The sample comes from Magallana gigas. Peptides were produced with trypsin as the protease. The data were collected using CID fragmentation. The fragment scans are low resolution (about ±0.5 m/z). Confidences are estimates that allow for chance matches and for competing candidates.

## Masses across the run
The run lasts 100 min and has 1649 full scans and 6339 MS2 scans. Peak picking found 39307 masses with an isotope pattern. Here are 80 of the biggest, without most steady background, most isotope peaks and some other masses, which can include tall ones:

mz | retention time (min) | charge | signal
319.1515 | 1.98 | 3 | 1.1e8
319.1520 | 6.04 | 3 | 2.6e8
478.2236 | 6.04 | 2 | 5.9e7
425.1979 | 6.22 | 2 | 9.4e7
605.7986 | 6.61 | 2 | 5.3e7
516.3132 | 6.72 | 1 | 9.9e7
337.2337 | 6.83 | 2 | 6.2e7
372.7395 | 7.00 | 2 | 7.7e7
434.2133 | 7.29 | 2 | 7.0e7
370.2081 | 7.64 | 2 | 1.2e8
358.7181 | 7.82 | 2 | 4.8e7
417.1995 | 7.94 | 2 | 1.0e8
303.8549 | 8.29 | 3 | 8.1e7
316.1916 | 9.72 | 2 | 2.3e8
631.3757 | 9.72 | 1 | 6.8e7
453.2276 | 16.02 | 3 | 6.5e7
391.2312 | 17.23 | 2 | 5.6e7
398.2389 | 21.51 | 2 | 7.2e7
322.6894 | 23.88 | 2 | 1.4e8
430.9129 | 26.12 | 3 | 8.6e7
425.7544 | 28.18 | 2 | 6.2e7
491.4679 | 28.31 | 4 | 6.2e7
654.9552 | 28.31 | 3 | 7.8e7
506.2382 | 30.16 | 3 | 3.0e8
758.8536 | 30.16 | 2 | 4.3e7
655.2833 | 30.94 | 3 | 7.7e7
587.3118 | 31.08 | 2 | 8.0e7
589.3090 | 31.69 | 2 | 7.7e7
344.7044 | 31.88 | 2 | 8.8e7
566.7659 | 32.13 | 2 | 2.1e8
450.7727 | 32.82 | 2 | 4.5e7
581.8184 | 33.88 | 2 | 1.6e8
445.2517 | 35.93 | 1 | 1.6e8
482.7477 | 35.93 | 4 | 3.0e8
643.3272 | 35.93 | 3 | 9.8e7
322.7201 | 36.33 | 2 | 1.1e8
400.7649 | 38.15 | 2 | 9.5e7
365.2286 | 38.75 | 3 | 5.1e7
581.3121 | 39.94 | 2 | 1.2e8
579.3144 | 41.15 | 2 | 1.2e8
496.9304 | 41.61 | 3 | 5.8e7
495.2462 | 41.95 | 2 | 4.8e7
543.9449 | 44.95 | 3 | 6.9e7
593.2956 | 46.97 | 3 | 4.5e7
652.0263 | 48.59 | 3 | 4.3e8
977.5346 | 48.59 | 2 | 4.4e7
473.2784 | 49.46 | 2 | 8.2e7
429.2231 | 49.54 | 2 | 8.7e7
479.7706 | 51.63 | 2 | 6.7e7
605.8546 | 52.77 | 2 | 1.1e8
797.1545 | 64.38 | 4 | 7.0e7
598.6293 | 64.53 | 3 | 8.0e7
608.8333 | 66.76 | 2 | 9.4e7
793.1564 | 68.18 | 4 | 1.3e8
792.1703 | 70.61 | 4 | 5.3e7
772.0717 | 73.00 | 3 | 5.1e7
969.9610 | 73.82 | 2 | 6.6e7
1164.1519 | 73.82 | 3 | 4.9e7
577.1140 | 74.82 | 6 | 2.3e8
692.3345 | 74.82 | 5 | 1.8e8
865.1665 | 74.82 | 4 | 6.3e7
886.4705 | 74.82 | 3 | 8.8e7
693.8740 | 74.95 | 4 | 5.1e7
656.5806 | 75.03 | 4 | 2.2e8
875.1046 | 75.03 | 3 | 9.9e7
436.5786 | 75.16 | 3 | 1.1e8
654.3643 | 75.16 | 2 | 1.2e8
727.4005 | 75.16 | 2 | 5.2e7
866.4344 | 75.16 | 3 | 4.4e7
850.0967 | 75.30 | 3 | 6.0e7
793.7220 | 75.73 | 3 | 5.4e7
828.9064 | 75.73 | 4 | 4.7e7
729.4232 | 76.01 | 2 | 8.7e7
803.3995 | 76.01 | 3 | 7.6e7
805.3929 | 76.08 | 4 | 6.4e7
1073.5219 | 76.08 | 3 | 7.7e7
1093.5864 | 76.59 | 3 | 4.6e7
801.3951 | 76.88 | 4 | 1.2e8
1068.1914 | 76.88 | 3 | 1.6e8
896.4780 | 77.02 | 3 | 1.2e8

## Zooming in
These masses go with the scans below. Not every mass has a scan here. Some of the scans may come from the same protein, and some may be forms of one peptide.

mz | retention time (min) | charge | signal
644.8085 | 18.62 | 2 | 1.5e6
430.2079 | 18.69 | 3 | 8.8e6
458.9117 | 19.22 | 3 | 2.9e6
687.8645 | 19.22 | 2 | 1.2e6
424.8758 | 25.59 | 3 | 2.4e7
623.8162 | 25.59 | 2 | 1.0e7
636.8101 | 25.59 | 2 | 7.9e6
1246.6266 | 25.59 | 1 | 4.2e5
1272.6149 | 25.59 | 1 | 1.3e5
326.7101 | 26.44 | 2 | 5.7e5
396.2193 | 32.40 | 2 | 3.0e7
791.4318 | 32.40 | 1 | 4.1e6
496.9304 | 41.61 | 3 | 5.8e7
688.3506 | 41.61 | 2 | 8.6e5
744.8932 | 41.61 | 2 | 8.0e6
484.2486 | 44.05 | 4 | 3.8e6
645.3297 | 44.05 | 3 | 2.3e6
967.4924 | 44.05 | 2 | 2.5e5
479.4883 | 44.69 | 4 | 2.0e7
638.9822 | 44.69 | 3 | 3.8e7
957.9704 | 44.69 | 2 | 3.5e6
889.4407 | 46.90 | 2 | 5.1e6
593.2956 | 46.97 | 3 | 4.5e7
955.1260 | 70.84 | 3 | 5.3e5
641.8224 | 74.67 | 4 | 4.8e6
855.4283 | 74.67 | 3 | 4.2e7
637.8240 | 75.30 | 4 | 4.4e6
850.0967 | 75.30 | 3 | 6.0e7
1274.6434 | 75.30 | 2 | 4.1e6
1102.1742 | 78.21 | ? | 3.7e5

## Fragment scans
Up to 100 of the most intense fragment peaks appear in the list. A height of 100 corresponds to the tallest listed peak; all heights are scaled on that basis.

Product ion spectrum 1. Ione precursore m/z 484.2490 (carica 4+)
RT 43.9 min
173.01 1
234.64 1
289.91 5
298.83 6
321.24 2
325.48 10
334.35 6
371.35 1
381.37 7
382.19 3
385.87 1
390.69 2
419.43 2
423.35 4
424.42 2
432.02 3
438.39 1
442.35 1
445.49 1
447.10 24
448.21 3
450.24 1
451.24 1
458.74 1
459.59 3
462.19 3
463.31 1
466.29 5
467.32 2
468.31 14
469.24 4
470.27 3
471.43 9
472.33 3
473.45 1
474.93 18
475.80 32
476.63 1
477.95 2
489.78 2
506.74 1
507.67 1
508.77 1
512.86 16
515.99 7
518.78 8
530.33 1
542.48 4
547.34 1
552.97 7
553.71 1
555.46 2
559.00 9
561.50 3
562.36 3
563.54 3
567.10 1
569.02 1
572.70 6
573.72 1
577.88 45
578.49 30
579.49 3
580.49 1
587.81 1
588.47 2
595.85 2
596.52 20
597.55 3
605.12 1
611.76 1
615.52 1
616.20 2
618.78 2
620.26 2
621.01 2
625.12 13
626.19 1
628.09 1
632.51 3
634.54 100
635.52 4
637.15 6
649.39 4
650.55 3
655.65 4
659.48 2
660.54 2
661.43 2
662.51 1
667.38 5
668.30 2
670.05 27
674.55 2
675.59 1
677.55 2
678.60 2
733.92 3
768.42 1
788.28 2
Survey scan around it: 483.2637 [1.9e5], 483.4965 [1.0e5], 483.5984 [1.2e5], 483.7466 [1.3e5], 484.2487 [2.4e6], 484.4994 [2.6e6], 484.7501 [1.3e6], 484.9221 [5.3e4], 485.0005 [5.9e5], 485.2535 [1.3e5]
Marked peaks:
381.37 y3
447.10 b12+++
468.31 y4
469.24 y4 isotope
475.80 y9++
542.48 b9++
577.88 b10++
596.52 y5
597.55 y5 isotope
634.54 b11++
649.39 y6-H2O
667.38 y6
668.30 y6 isotope
670.05 b12++
733.92 b13++
Candidate peptides:
#1 RFIEDGHEVALAQSYAK: firm

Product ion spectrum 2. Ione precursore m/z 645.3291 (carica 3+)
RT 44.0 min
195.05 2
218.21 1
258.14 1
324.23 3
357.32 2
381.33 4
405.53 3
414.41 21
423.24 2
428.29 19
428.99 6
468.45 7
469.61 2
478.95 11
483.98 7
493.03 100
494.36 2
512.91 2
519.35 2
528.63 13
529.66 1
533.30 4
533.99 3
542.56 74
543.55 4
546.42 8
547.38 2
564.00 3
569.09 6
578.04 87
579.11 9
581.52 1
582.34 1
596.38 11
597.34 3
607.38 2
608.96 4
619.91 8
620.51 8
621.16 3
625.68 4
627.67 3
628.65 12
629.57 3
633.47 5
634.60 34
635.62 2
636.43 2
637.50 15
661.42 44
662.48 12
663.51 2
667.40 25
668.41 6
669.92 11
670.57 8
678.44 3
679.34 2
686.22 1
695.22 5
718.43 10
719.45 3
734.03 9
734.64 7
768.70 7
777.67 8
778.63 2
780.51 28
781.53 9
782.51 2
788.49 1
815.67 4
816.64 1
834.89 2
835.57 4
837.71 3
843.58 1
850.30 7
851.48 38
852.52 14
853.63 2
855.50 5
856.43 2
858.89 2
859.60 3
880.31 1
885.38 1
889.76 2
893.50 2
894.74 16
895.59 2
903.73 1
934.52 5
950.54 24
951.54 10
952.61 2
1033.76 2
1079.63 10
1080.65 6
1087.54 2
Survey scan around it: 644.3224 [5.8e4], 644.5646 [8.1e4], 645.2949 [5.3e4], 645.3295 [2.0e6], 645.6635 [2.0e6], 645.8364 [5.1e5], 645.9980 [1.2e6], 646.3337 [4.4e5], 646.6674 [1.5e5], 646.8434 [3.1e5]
Same neutral mass as scan 1, in a different charge state and at about the same time. Shared peaks include that scan's b10++, b11++, b12++, b13++, y3, y4, y5 and y6.
Marked peaks:
381.33 y3
428.29 b7++
468.45 y4
469.61 y4 isotope
493.03 b8++
542.56 b9++
546.42 b4
547.38 b4 isotope
578.04 b10++
596.38 y5
597.34 y5 isotope
608.96 y11++
634.60 b11++
637.50 y12++
661.42 b5
662.48 b5 isotope
667.40 y6
668.41 y6 isotope
669.92 b12++
718.43 b6
719.45 b6 isotope
734.03 b13++
780.51 y7
781.53 y7 isotope
851.48 y8
852.52 y8 isotope
855.50 b7
856.43 b7 isotope
894.74 b16++
950.54 y9
951.54 y9 isotope
1079.63 y10
1080.65 y10 isotope
Candidate peptides:
#1 RFIEDGHEVALAQSYAK: firm

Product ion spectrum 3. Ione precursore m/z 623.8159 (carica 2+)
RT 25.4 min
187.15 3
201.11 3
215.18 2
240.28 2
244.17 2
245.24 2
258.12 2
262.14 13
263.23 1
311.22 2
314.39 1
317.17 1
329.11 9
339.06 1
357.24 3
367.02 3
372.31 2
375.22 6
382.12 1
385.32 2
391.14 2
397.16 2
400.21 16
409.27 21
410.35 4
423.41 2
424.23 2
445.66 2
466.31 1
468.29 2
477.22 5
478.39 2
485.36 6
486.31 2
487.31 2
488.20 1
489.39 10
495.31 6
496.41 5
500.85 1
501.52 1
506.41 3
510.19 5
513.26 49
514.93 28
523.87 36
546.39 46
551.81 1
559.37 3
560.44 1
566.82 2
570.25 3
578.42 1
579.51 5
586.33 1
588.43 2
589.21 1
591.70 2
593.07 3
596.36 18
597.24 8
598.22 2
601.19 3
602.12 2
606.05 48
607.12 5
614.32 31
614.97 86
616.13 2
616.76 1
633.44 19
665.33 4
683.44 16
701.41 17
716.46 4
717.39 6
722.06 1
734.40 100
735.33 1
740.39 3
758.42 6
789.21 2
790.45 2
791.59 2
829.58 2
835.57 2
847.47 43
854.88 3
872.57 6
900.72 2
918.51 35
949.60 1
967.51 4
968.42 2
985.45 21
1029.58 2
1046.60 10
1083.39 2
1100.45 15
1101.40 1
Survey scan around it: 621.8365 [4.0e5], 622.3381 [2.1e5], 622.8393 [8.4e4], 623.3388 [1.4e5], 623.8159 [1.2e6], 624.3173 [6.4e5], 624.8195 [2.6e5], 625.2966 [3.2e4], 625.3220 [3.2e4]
Marked peaks:
201.11 b2
262.14 y2
329.11 b3
357.24 y3-H2O
375.22 y3
400.21 b4
424.23 y8++
485.36 a5
489.39 y4
495.31 b5-H2O
513.26 b5
514.93 y10-H2O++
523.87 y10++
546.39 y5
588.43 y11++
596.36 b6-H2O
614.32 b6
614.97 parent-H2O++
633.44 y6
683.44 b7-H2O
701.41 b7
716.46 y7-H2O
717.39 y7-NH3
734.40 y7
735.33 y7 isotope
740.39 b8-H2O
758.42 b8
847.47 y8
872.57 b9
918.51 y9
967.51 b10-H2O
985.45 b10
1046.60 y10
1100.45 b11
1101.40 b11 isotope
Candidate peptides:
#1 AEQALTSGNLDK: firm

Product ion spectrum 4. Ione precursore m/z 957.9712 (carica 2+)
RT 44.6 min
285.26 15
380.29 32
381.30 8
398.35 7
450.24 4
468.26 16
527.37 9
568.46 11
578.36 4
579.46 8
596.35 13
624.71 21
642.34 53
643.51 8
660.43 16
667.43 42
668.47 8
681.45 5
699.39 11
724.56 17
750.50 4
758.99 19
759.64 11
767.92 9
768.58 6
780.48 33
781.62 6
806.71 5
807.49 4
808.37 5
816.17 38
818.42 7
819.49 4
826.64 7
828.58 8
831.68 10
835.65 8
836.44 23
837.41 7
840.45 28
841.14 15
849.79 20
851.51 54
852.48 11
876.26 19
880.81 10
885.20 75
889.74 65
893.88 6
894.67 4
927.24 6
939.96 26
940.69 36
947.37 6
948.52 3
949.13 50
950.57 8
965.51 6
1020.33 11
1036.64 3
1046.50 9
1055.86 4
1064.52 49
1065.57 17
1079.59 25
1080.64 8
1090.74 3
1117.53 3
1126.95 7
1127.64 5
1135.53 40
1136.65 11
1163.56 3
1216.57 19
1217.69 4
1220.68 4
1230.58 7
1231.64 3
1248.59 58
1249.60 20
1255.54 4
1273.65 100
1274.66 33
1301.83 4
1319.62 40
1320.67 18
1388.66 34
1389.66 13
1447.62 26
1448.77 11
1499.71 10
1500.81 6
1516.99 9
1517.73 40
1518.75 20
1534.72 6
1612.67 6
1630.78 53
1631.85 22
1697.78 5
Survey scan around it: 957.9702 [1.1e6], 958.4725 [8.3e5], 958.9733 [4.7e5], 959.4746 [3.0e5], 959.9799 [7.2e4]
Marked peaks:
285.26 b2
380.29 b3-H2O
398.35 b3
450.24 y4-H2O
468.26 y4
527.37 b4
568.46 b10++
578.36 y5-H2O
596.35 y5
642.34 b5
643.51 b5 isotope
660.43 b12++
667.43 y6
668.47 y6 isotope
681.45 b6-H2O
699.39 b6
724.56 b13++
759.64 y14++
767.92 b14++
780.48 y7
781.62 y7 isotope
808.37 a7
816.17 y15++
818.42 b7-H2O
819.49 b7-H2O isotope
836.44 b7
837.41 b7 isotope
851.51 y8
852.48 y8 isotope
885.20 b16++
889.74 y16++
947.37 b8-H2O
948.52 b8-H2O isotope
949.13 parent-H2O++
950.57 y9
965.51 b8
1046.50 b9-H2O
1064.52 b9
1065.57 b9 isotope
1079.59 y10
1080.64 y10 isotope
1117.53 b10-H2O
1135.53 b10
1136.65 b10 isotope
1216.57 y11
1217.69 y11 isotope
1220.68 a11
1230.58 b11-H2O
1231.64 b11-H2O isotope
1248.59 b11
1249.60 b11 isotope
1273.65 y12
1274.66 y12 isotope
1319.62 b12
1320.67 b12 isotope
1388.66 y13
1389.66 y13 isotope
1447.62 b13
1448.77 b13 isotope
1499.71 y14-H2O
1500.81 y14-H2O isotope
1517.73 y14
1518.75 y14 isotope
1534.72 b14
1630.78 y15
1631.85 y15 isotope
1697.78 b15
Candidate peptides:
#1 HFIEDGHEVALAQSYAK: firm

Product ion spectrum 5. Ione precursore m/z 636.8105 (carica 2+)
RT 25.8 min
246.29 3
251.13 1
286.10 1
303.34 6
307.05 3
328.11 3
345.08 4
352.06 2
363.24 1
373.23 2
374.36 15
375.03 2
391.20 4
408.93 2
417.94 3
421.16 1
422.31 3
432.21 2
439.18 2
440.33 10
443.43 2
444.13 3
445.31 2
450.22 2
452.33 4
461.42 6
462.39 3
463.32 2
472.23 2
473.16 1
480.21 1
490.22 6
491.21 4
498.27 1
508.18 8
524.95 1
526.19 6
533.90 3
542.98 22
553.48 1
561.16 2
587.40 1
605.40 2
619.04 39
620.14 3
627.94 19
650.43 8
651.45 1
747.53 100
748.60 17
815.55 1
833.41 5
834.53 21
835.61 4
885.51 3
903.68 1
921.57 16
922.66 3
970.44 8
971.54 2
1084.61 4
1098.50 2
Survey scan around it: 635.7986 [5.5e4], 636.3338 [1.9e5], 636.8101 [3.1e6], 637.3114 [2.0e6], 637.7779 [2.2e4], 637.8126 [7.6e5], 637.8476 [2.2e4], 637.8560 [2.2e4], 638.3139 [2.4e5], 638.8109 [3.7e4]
Marked peaks:
246.29 y2
303.34 y3
352.06 b3
374.36 y7++
417.94 y8++
422.31 y4-H2O
439.18 b4
440.33 y4
461.42 y9++
508.18 b5-H2O
526.19 b5
542.98 y10++
627.94 parent-H2O++
650.43 y6
651.45 y6 isotope
747.53 y7
748.60 y7 isotope
833.41 b8
834.53 y8
835.61 y8 isotope
921.57 y9
922.66 y9 isotope
970.44 b9
971.54 b9 isotope
1084.61 y10
1098.50 b11
Candidate peptides:
#1 GMYSSPPIHGAR: firm

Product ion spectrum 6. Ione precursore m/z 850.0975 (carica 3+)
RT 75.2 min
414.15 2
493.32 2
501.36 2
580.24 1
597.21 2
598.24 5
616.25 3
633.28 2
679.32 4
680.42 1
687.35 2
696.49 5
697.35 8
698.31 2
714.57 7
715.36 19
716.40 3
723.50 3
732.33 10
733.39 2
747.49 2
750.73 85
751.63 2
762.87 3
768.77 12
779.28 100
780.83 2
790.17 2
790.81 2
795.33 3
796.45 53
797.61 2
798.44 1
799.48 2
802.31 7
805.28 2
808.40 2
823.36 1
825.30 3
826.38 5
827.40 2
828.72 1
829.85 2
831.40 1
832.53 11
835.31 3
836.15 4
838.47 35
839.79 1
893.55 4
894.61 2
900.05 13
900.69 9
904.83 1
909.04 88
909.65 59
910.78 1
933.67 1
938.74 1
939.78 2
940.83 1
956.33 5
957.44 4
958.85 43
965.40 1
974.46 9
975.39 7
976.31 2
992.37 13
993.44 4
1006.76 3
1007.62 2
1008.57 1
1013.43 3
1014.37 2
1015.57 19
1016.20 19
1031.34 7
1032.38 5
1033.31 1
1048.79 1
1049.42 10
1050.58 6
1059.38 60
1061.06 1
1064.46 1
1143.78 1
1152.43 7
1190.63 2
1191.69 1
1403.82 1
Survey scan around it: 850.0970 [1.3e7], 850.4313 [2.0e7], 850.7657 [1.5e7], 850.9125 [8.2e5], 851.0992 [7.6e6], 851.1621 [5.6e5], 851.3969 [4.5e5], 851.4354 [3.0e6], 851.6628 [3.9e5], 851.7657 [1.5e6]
Marked peaks:
414.15 b4-H2O
616.25 b6-NH3
633.28 b6
715.36 b14++ or b7-NH3
723.50 y6
732.33 b7
733.39 b7 isotope
750.73 y14++
768.77 y21+++
779.28 y15++
893.55 y8
894.61 y8 isotope
900.05 y17-H2O++
909.04 y17++
958.85 y18++
974.46 b9-H2O
992.37 b9
993.44 b9 isotope
1015.57 y19++
1031.34 b10-H2O
1049.42 b10
1050.58 b10 isotope
1059.38 y20++
1190.63 y11
1191.69 y11 isotope
Candidate peptides:
#1 GSTWSNVEMGPPDAILGITEAFKK: firm

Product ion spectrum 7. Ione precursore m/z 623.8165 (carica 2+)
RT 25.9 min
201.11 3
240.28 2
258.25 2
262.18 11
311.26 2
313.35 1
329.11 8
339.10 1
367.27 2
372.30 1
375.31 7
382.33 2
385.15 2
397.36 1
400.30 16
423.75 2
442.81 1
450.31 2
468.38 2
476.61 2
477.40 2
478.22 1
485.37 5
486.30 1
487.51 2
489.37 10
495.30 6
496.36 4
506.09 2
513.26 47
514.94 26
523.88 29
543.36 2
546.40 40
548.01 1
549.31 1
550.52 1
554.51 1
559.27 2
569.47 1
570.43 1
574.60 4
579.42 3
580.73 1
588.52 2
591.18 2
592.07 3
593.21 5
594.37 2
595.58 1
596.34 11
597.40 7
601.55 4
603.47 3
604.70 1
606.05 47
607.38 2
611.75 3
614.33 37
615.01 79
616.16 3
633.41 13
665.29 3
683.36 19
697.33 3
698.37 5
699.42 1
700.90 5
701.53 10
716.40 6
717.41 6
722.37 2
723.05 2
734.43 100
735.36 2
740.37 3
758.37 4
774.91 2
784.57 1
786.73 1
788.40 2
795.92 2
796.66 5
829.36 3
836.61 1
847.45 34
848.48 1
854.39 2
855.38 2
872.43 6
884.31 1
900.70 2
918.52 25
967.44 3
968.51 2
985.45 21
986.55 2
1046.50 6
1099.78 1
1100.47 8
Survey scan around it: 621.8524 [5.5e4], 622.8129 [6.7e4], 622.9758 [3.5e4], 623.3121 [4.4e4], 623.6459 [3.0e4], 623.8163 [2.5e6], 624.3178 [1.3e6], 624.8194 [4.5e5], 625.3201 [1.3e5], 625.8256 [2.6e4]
Same precursor as scan 3. The peaks in common include that scan's y4, y5, y6, y7, y8, y9, y10 and y10++.
Marked peaks:
201.11 b2
262.18 y2
329.11 b3
375.31 y3
400.30 b4
485.37 a5
489.37 y4
495.30 b5-H2O
513.26 b5
514.94 y10-H2O++
523.88 y10++
546.40 y5
596.34 b6-H2O
614.33 b6
615.01 parent-H2O++
633.41 y6
683.36 b7-H2O
701.53 b7
716.40 y7-H2O
717.41 y7-NH3
734.43 y7
735.36 y7 isotope
740.37 b8-H2O
758.37 b8
847.45 y8
848.48 y8 isotope
872.43 b9
918.52 y9
967.44 b10-H2O
985.45 b10
986.55 b10 isotope
1046.50 y10
1100.47 b11
Candidate peptides:
#1 AEQALTSGNLDK: firm

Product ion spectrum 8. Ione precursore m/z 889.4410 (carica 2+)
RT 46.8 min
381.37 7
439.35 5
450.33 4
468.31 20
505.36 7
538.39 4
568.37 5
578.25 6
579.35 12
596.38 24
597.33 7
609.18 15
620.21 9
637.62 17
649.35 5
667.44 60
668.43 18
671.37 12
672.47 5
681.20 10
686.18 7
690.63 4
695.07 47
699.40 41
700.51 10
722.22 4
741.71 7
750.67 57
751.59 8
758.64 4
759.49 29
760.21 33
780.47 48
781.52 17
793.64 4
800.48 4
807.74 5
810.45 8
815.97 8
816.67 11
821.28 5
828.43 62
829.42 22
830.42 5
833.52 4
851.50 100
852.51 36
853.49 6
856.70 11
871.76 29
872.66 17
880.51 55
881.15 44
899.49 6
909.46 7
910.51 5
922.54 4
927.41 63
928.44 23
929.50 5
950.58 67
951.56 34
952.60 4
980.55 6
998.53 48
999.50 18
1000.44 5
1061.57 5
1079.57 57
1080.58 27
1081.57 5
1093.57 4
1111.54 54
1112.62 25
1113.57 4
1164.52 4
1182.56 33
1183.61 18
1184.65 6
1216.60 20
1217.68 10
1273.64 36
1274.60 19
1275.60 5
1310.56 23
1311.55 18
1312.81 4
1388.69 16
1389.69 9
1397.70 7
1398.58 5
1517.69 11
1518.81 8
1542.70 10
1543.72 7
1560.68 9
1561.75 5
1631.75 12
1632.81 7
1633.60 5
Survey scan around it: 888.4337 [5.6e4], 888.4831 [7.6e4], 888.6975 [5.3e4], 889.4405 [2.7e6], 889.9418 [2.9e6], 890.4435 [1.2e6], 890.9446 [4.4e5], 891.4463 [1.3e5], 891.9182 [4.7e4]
Against scan 4, this peptide measures about 137.06 Da lighter. The peaks in common include scan 4's y9, y10, y11, y12, y13, y14, y14++ and y15++. Shifted by that mass: scan 4's b5 to 505.36 (b4 here), b7 to 699.40 (b6 here), b8 to 828.43 (b7 here), b9 to 927.41 (b8 here), b10 to 998.53 (b9 here).
Marked peaks:
381.37 y3
450.33 y4-H2O
468.31 y4
505.36 b4
578.25 y5-H2O
579.35 y5-NH3
596.38 y5
597.33 y5 isotope
609.18 y11++
637.62 y12++
649.35 y6-H2O
667.44 y6
668.43 y6 isotope
671.37 a6
681.20 b6-H2O
695.07 y13++
699.40 b6
700.51 b6 isotope
759.49 y14++
780.47 y7
781.52 y7 isotope
800.48 a7
810.45 b7-H2O
815.97 y15++
828.43 b7
829.42 b7 isotope
833.52 y8-H2O
851.50 y8
852.51 y8 isotope
880.51 parent-H2O++
899.49 a8
909.46 b8-H2O
910.51 b8-H2O isotope
927.41 b8
928.44 b8 isotope
950.58 y9
951.56 y9 isotope
980.55 b9-H2O
998.53 b9
999.50 b9 isotope
1061.57 y10-H2O
1079.57 y10
1080.58 y10 isotope
1093.57 b10-H2O
1111.54 b10
1112.62 b10 isotope
1164.52 b11-H2O
1182.56 b11
1183.61 b11 isotope
1216.60 y11
1217.68 y11 isotope
1273.64 y12
1274.60 y12 isotope
1310.56 b12
1311.55 b12 isotope
1388.69 y13
1389.69 y13 isotope
1397.70 b13
1398.58 b13 isotope
1517.69 y14
1518.81 y14 isotope
1542.70 b14-H2O
1560.68 b14
1561.75 b14 isotope
1631.75 b15
1632.81 b15 isotope
Candidate peptides:
#1 FIEDGHEVALAQSYAK: firm

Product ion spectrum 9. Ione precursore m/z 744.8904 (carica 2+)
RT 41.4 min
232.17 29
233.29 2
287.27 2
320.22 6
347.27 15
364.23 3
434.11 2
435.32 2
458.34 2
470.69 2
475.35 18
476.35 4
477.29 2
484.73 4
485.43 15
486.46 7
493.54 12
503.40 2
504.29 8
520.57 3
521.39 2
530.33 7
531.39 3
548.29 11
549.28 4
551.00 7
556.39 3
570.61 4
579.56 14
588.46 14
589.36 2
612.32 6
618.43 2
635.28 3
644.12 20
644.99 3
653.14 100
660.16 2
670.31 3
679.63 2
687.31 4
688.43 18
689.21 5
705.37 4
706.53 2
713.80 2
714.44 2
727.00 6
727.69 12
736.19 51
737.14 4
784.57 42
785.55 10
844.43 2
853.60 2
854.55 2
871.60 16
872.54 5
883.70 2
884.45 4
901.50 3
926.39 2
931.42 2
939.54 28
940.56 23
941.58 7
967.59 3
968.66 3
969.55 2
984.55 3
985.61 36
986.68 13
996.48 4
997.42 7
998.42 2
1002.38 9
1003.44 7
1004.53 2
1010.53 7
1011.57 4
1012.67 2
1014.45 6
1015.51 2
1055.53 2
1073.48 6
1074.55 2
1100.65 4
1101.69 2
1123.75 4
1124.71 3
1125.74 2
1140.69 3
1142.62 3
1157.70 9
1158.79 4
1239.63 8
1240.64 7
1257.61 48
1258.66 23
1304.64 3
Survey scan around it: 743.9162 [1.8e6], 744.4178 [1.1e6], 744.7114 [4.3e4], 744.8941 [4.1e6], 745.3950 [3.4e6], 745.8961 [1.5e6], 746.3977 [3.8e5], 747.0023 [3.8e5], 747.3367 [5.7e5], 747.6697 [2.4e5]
Marked peaks:
232.17 y2
347.27 y3
475.35 y4
493.54 y9++
504.29 b5
579.56 y11++
588.46 y5
589.36 y5 isotope
618.43 b6
644.12 y12-H2O++
653.14 y12++
688.43 y13++ or b7-NH3
705.37 b7
706.53 b7 isotope
736.19 parent-H2O++
784.57 y7
785.55 y7 isotope
853.60 y8-H2O
871.60 y8
872.54 y8 isotope
884.45 b9-NH3
901.50 b9
967.59 y9-H2O
985.61 y9
986.68 y9 isotope
1100.65 y10
1101.69 y10 isotope
1140.69 y11-NH3
1142.62 b11
1157.70 y11
1158.79 y11 isotope
1239.63 b12-H2O
1257.61 b12
1258.66 b12 isotope
Candidate peptides:
#1 LAFGDNSPVIKDGR: firm

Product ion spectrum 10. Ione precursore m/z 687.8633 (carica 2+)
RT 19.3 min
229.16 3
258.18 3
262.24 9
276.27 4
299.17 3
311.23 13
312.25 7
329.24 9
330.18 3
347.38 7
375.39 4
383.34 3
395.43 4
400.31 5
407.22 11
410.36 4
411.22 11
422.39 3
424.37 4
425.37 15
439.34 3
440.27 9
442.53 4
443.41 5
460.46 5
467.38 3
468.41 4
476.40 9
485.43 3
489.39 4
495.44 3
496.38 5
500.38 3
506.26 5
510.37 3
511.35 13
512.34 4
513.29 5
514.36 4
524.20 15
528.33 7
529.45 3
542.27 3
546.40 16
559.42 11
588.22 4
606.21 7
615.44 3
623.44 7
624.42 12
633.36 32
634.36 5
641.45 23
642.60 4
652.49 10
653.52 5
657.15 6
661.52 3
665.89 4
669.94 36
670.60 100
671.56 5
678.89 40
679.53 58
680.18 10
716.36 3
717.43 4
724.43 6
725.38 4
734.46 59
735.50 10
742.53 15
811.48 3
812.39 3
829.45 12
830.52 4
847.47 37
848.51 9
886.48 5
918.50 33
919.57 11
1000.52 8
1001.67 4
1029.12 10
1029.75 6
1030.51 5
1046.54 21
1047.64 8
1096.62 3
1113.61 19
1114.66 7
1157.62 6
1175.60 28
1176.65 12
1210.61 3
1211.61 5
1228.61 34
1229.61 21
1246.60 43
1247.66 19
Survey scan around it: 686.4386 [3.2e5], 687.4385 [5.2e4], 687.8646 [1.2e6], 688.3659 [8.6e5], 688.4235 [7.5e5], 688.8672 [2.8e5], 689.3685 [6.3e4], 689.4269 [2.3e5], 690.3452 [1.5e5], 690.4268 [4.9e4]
Compared with scan 7, the neutral mass is about 128.09 Da heavier. Shared peaks include that scan's y2, y4, y5, y6, y7, y8, y9 and y10. Shifted by that mass: that scan's b2 to 329.24 (b3 here), b5 to 641.45 (b6 here), b6 to 742.53 (b7 here), b7 to 829.45 (b8 here), b8 to 886.48 (b9 here).
Marked peaks:
262.24 y2
311.23 b3-H2O
329.24 b3
439.34 b4-H2O
440.27 b4-NH3
489.39 y4
500.38 a5
510.37 b5-H2O
511.35 b5-NH3
512.34 b5-NH3 isotope
546.40 y5
623.44 b6-H2O
633.36 y6
634.36 y6 isotope
641.45 b6
642.60 b6 isotope
678.89 parent-H2O++
716.36 y7-H2O
717.43 y7-NH3
724.43 b7-H2O
734.46 y7
735.50 y7 isotope
742.53 b7
811.48 b8-H2O
812.39 b8-NH3
829.45 b8
847.47 y8
848.51 y8 isotope
886.48 b9
918.50 y9
919.57 y9 isotope
1000.52 b10
1001.67 b10 isotope
1046.54 y10
1047.64 y10 isotope
1096.62 b11-NH3
1113.61 b11
1114.66 b11 isotope
1157.62 y11-H2O
1175.60 y11
1176.65 y11 isotope
1210.61 b12-H2O
1211.61 b12-NH3
1228.61 b12
1246.60 y12
1247.66 y12 isotope
Candidate peptides:
#1 KAEQALTSGNLDK: firm

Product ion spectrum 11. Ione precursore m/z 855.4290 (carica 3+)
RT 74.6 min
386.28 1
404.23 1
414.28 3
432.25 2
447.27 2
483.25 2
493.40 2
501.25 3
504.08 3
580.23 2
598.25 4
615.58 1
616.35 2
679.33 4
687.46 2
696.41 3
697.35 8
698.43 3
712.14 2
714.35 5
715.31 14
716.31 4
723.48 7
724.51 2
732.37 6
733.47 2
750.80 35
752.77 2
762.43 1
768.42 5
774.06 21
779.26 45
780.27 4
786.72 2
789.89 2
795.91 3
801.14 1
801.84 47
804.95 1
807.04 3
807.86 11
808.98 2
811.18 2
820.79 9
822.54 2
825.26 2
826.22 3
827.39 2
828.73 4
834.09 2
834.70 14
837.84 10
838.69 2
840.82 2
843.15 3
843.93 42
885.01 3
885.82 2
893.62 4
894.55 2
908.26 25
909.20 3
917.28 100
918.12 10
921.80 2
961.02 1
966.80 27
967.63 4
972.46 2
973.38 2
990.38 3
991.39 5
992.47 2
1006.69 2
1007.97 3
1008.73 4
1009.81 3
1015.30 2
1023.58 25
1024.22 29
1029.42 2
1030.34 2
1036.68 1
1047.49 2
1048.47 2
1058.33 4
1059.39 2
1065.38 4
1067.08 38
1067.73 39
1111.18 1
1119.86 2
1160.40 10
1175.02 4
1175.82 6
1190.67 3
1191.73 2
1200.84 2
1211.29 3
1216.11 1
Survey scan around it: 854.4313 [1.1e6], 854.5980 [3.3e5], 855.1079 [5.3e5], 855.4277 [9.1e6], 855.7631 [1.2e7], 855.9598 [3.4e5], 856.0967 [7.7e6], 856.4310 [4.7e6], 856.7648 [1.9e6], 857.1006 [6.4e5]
Compared with scan 6, the neutral mass is about 15.99 Da heavier. The peaks in common include scan 6's b7, y8, y11, y14++ and y15++. Moved by the same mass, divided by the ion's charge: that scan's b10 to 1065.38, y17++ to 917.28, y18++ to 966.80, y19++ to 1023.58, y20++ to 1067.08.
Marked peaks:
432.25 b4
501.25 b5-H2O
715.31 b7-NH3
716.31 b7-NH3 isotope
732.37 b7
733.47 b7 isotope
750.80 y14++
774.06 y21+++
779.26 y15++
807.86 y22+++
893.62 y8
894.55 y8 isotope
908.26 y17-H2O++
917.28 y17++
966.80 y18++
990.38 b9-H2O
991.39 b9-NH3
992.47 b9-NH3 isotope
1023.58 y19++
1065.38 b10
1067.08 y20++
1160.40 y21++
1190.67 y11
1191.73 y11 isotope
Candidate peptides:
#1 GSTWSNVEM[Oxidation]GPPDAILGITEAFKK: firm

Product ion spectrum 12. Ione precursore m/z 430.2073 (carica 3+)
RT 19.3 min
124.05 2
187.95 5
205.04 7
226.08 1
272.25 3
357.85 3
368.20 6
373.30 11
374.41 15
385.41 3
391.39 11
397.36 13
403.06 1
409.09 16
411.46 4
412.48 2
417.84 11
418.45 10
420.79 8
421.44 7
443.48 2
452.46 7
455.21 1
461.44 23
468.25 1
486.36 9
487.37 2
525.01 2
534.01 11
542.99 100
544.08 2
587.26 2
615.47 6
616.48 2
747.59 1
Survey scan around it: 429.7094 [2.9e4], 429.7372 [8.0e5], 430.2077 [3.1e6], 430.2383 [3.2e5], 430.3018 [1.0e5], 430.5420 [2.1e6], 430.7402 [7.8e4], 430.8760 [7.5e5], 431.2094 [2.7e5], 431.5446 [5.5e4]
Relative to scan 5, the neutral mass is about 15.99 Da heavier. Shared peaks include scan 5's y7++, y8++, y9++ and y10++. Moved by the same mass: scan 5's b3 to 368.20.
Marked peaks:
205.04 b2
368.20 b3
374.41 y7++
409.09 y8-H2O++ or y8-NH3++
411.46 y11+++
417.84 y8++
452.46 y9-H2O++
461.44 y9++
534.01 y10-H2O++
542.99 y10++
Candidate peptides:
#1 GM[Oxidation]YSSPPIHGAR: firm

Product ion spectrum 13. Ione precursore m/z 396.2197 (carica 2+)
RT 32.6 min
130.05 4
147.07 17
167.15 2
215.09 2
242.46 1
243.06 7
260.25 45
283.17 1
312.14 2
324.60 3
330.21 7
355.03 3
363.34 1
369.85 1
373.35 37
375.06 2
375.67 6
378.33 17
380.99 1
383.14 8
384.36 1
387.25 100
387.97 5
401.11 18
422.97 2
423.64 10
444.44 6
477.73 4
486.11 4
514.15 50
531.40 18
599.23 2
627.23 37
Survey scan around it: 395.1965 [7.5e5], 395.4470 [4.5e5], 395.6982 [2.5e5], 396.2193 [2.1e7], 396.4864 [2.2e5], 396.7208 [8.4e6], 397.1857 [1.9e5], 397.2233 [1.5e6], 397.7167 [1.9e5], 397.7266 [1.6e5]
Marked peaks:
130.05 y1-NH3
147.07 y1
243.06 b2-H2O
260.25 y2
330.21 b3-H2O
373.35 y3
387.25 parent-H2O++
401.11 b4-H2O
444.44 y4
531.40 y5
Candidate peptides:
#1 EMSALIK: good

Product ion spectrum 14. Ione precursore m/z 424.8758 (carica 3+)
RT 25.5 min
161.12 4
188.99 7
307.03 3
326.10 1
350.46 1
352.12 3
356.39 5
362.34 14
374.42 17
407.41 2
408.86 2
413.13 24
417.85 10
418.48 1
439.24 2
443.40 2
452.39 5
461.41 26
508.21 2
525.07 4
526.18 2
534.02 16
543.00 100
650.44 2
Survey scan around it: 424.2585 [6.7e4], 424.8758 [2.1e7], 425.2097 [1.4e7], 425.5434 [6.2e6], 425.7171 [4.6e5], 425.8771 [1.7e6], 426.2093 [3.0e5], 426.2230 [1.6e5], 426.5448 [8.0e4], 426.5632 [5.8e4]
Same neutral mass as scan 5, at another charge and at about the same time. The peaks in common include scan 5's b3, b4, y6, y7++, y8++, y9++ and y10++.
Marked peaks:
161.12 a2
188.99 b2
352.12 b3
362.34 y10+++
374.42 y7++
417.85 y8++
439.24 b4
452.39 y9-H2O++
461.41 y9++
534.02 y10-H2O++
543.00 y10++
650.44 y6
Candidate peptides:
#1 GMYSSPPIHGAR: good

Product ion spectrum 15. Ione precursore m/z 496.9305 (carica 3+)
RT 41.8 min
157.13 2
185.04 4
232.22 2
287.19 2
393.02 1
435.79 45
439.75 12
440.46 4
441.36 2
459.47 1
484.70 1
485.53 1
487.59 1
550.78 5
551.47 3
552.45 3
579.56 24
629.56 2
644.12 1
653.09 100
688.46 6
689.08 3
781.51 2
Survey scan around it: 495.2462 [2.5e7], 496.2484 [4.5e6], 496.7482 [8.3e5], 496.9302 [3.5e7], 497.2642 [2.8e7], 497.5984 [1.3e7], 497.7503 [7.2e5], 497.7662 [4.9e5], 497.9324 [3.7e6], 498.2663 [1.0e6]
The same neutral mass as scan 9, in a different charge state and at about the same time. The peaks in common include scan 9's y2, y11++ and y12++.
Marked peaks:
185.04 b2
232.22 y2
435.79 y12+++
550.78 y10++
579.56 y11++
629.56 b12++
653.09 y12++
688.46 y13++
Candidate peptides:
#1 LAFGDNSPVIKDGR: firm

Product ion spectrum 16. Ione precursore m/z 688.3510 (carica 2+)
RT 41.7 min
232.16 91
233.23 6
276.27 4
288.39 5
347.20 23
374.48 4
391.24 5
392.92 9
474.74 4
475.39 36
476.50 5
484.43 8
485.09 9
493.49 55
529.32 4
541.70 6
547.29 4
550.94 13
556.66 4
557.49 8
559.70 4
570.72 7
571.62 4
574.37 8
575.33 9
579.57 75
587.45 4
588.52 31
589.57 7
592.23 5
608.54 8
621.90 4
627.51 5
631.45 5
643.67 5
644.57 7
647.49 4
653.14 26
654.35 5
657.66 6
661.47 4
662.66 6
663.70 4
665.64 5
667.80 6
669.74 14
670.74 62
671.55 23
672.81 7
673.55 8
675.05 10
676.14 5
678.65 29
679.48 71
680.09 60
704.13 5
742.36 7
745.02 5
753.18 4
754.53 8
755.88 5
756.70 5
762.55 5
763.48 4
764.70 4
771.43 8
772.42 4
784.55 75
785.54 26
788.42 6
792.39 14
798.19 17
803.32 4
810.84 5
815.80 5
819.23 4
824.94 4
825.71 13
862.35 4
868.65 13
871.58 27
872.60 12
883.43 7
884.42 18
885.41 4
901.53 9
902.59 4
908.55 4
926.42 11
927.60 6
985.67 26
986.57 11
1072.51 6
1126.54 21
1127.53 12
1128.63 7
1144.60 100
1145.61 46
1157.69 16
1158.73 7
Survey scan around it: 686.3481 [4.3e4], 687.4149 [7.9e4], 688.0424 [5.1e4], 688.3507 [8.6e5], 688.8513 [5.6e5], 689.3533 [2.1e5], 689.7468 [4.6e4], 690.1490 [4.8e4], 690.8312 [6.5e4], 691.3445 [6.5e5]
Compared with scan 9, the neutral mass is about 113.08 Da lighter. The two peak together, so the shorter may have broken off the longer in the ion source. Recurring here: scan 9's y5, y7, y8, y9, y9++, y11, y11++ and y12++. Moved by the same mass: scan 9's b5 to 391.24 (b4 here), b7 to 592.23 (b6 here), b9 to 788.42 (b8 here), b12 to 1144.60 (b11 here).
Marked peaks:
232.16 y2
276.27 b3
347.20 y3
391.24 b4
392.92 y7++
475.39 y4
476.50 y4 isotope
484.43 y9-H2O++
493.49 y9++
550.94 y10++
574.37 b6-H2O
575.33 b6-NH3
579.57 y11++
588.52 y5
589.57 y5 isotope
592.23 b6
653.14 y12++
679.48 parent-H2O++
771.43 b8-NH3
772.42 b8-NH3 isotope
784.55 y7
785.54 y7 isotope
788.42 b8
871.58 y8
872.60 y8 isotope
883.43 b9-H2O
884.42 b9-NH3
885.41 b9-NH3 isotope
901.53 b9
902.59 b9 isotope
985.67 y9
986.57 y9 isotope
1126.54 b11-H2O
1127.53 b11-H2O isotope
1144.60 b11
1145.61 b11 isotope
1157.69 y11
1158.73 y11 isotope
Candidate peptides:
#1 AFGDNSPVIKDGR: firm

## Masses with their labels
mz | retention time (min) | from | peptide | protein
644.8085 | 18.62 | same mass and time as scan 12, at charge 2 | GM[Oxidation]YSSPPIHGAR | Aspartate aminotransferase (A0A8W8JXT7)
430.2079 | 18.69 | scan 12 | GM[Oxidation]YSSPPIHGAR | Aspartate aminotransferase (A0A8W8JXT7)
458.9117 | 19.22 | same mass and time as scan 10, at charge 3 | KAEQALTSGNLDK | Aspartate aminotransferase (A0A8W8JXT7)
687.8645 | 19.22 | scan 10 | KAEQALTSGNLDK | Aspartate aminotransferase (A0A8W8JXT7)
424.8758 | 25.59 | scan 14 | GMYSSPPIHGAR | Aspartate aminotransferase (A0A8W8JXT7)
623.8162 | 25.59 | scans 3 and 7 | AEQALTSGNLDK | Aspartate aminotransferase (A0A8W8JXT7)
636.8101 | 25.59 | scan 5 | GMYSSPPIHGAR | Aspartate aminotransferase (A0A8W8JXT7)
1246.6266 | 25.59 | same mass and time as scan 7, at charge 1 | AEQALTSGNLDK | Aspartate aminotransferase (A0A8W8JXT7)
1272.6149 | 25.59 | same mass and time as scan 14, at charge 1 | GMYSSPPIHGAR | Aspartate aminotransferase (A0A8W8JXT7)
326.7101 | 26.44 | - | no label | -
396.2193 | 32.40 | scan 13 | EMSALIK | Aspartate aminotransferase (A0A8W8JXT7)
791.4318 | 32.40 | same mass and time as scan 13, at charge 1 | EMSALIK | Aspartate aminotransferase (A0A8W8JXT7)
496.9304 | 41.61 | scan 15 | LAFGDNSPVIKDGR | Aspartate aminotransferase (A0A8W8JXT7)
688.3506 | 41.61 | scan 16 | AFGDNSPVIKDGR | Aspartate aminotransferase (A0A8W8JXT7)
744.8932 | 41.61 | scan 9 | LAFGDNSPVIKDGR | Aspartate aminotransferase (A0A8W8JXT7)
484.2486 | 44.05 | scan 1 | RFIEDGHEVALAQSYAK | Aspartate aminotransferase (A0A8W8JXT7)
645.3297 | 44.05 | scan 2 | RFIEDGHEVALAQSYAK | Aspartate aminotransferase (A0A8W8JXT7)
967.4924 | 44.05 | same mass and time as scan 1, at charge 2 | RFIEDGHEVALAQSYAK | Aspartate aminotransferase (A0A8W8JXT7)
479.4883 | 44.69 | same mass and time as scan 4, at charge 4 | HFIEDGHEVALAQSYAK | a variant or close relative of Aspartate aminotransferase (A0A8W8JXT7)
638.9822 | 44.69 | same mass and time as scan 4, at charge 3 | HFIEDGHEVALAQSYAK | a variant or close relative of Aspartate aminotransferase (A0A8W8JXT7)
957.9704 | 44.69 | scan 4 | HFIEDGHEVALAQSYAK | a variant or close relative of Aspartate aminotransferase (A0A8W8JXT7)
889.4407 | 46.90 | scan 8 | FIEDGHEVALAQSYAK | Aspartate aminotransferase (A0A8W8JXT7)
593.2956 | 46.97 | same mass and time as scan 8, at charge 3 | FIEDGHEVALAQSYAK | Aspartate aminotransferase (A0A8W8JXT7)
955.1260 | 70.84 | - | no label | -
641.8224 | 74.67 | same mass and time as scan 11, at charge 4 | GSTWSNVEM[Oxidation]GPPDAILGITEAFKK | Aspartate aminotransferase (A0A8W8JXT7)
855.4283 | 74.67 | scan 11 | GSTWSNVEM[Oxidation]GPPDAILGITEAFKK | Aspartate aminotransferase (A0A8W8JXT7)
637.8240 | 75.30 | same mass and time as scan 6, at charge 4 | GSTWSNVEMGPPDAILGITEAFKK | Aspartate aminotransferase (A0A8W8JXT7)
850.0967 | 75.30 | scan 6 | GSTWSNVEMGPPDAILGITEAFKK | Aspartate aminotransferase (A0A8W8JXT7)
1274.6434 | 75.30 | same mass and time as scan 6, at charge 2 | GSTWSNVEMGPPDAILGITEAFKK | Aspartate aminotransferase (A0A8W8JXT7)
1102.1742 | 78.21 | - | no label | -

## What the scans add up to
- Scans 1, 2, 3, 4, 5, 6, 7, 8, 9, 10, 11, 12, 13, 14, 15 and 16: 10 peptides of Aspartate aminotransferase (A0A8W8JXT7, Magallana gigas) or of its close relatives.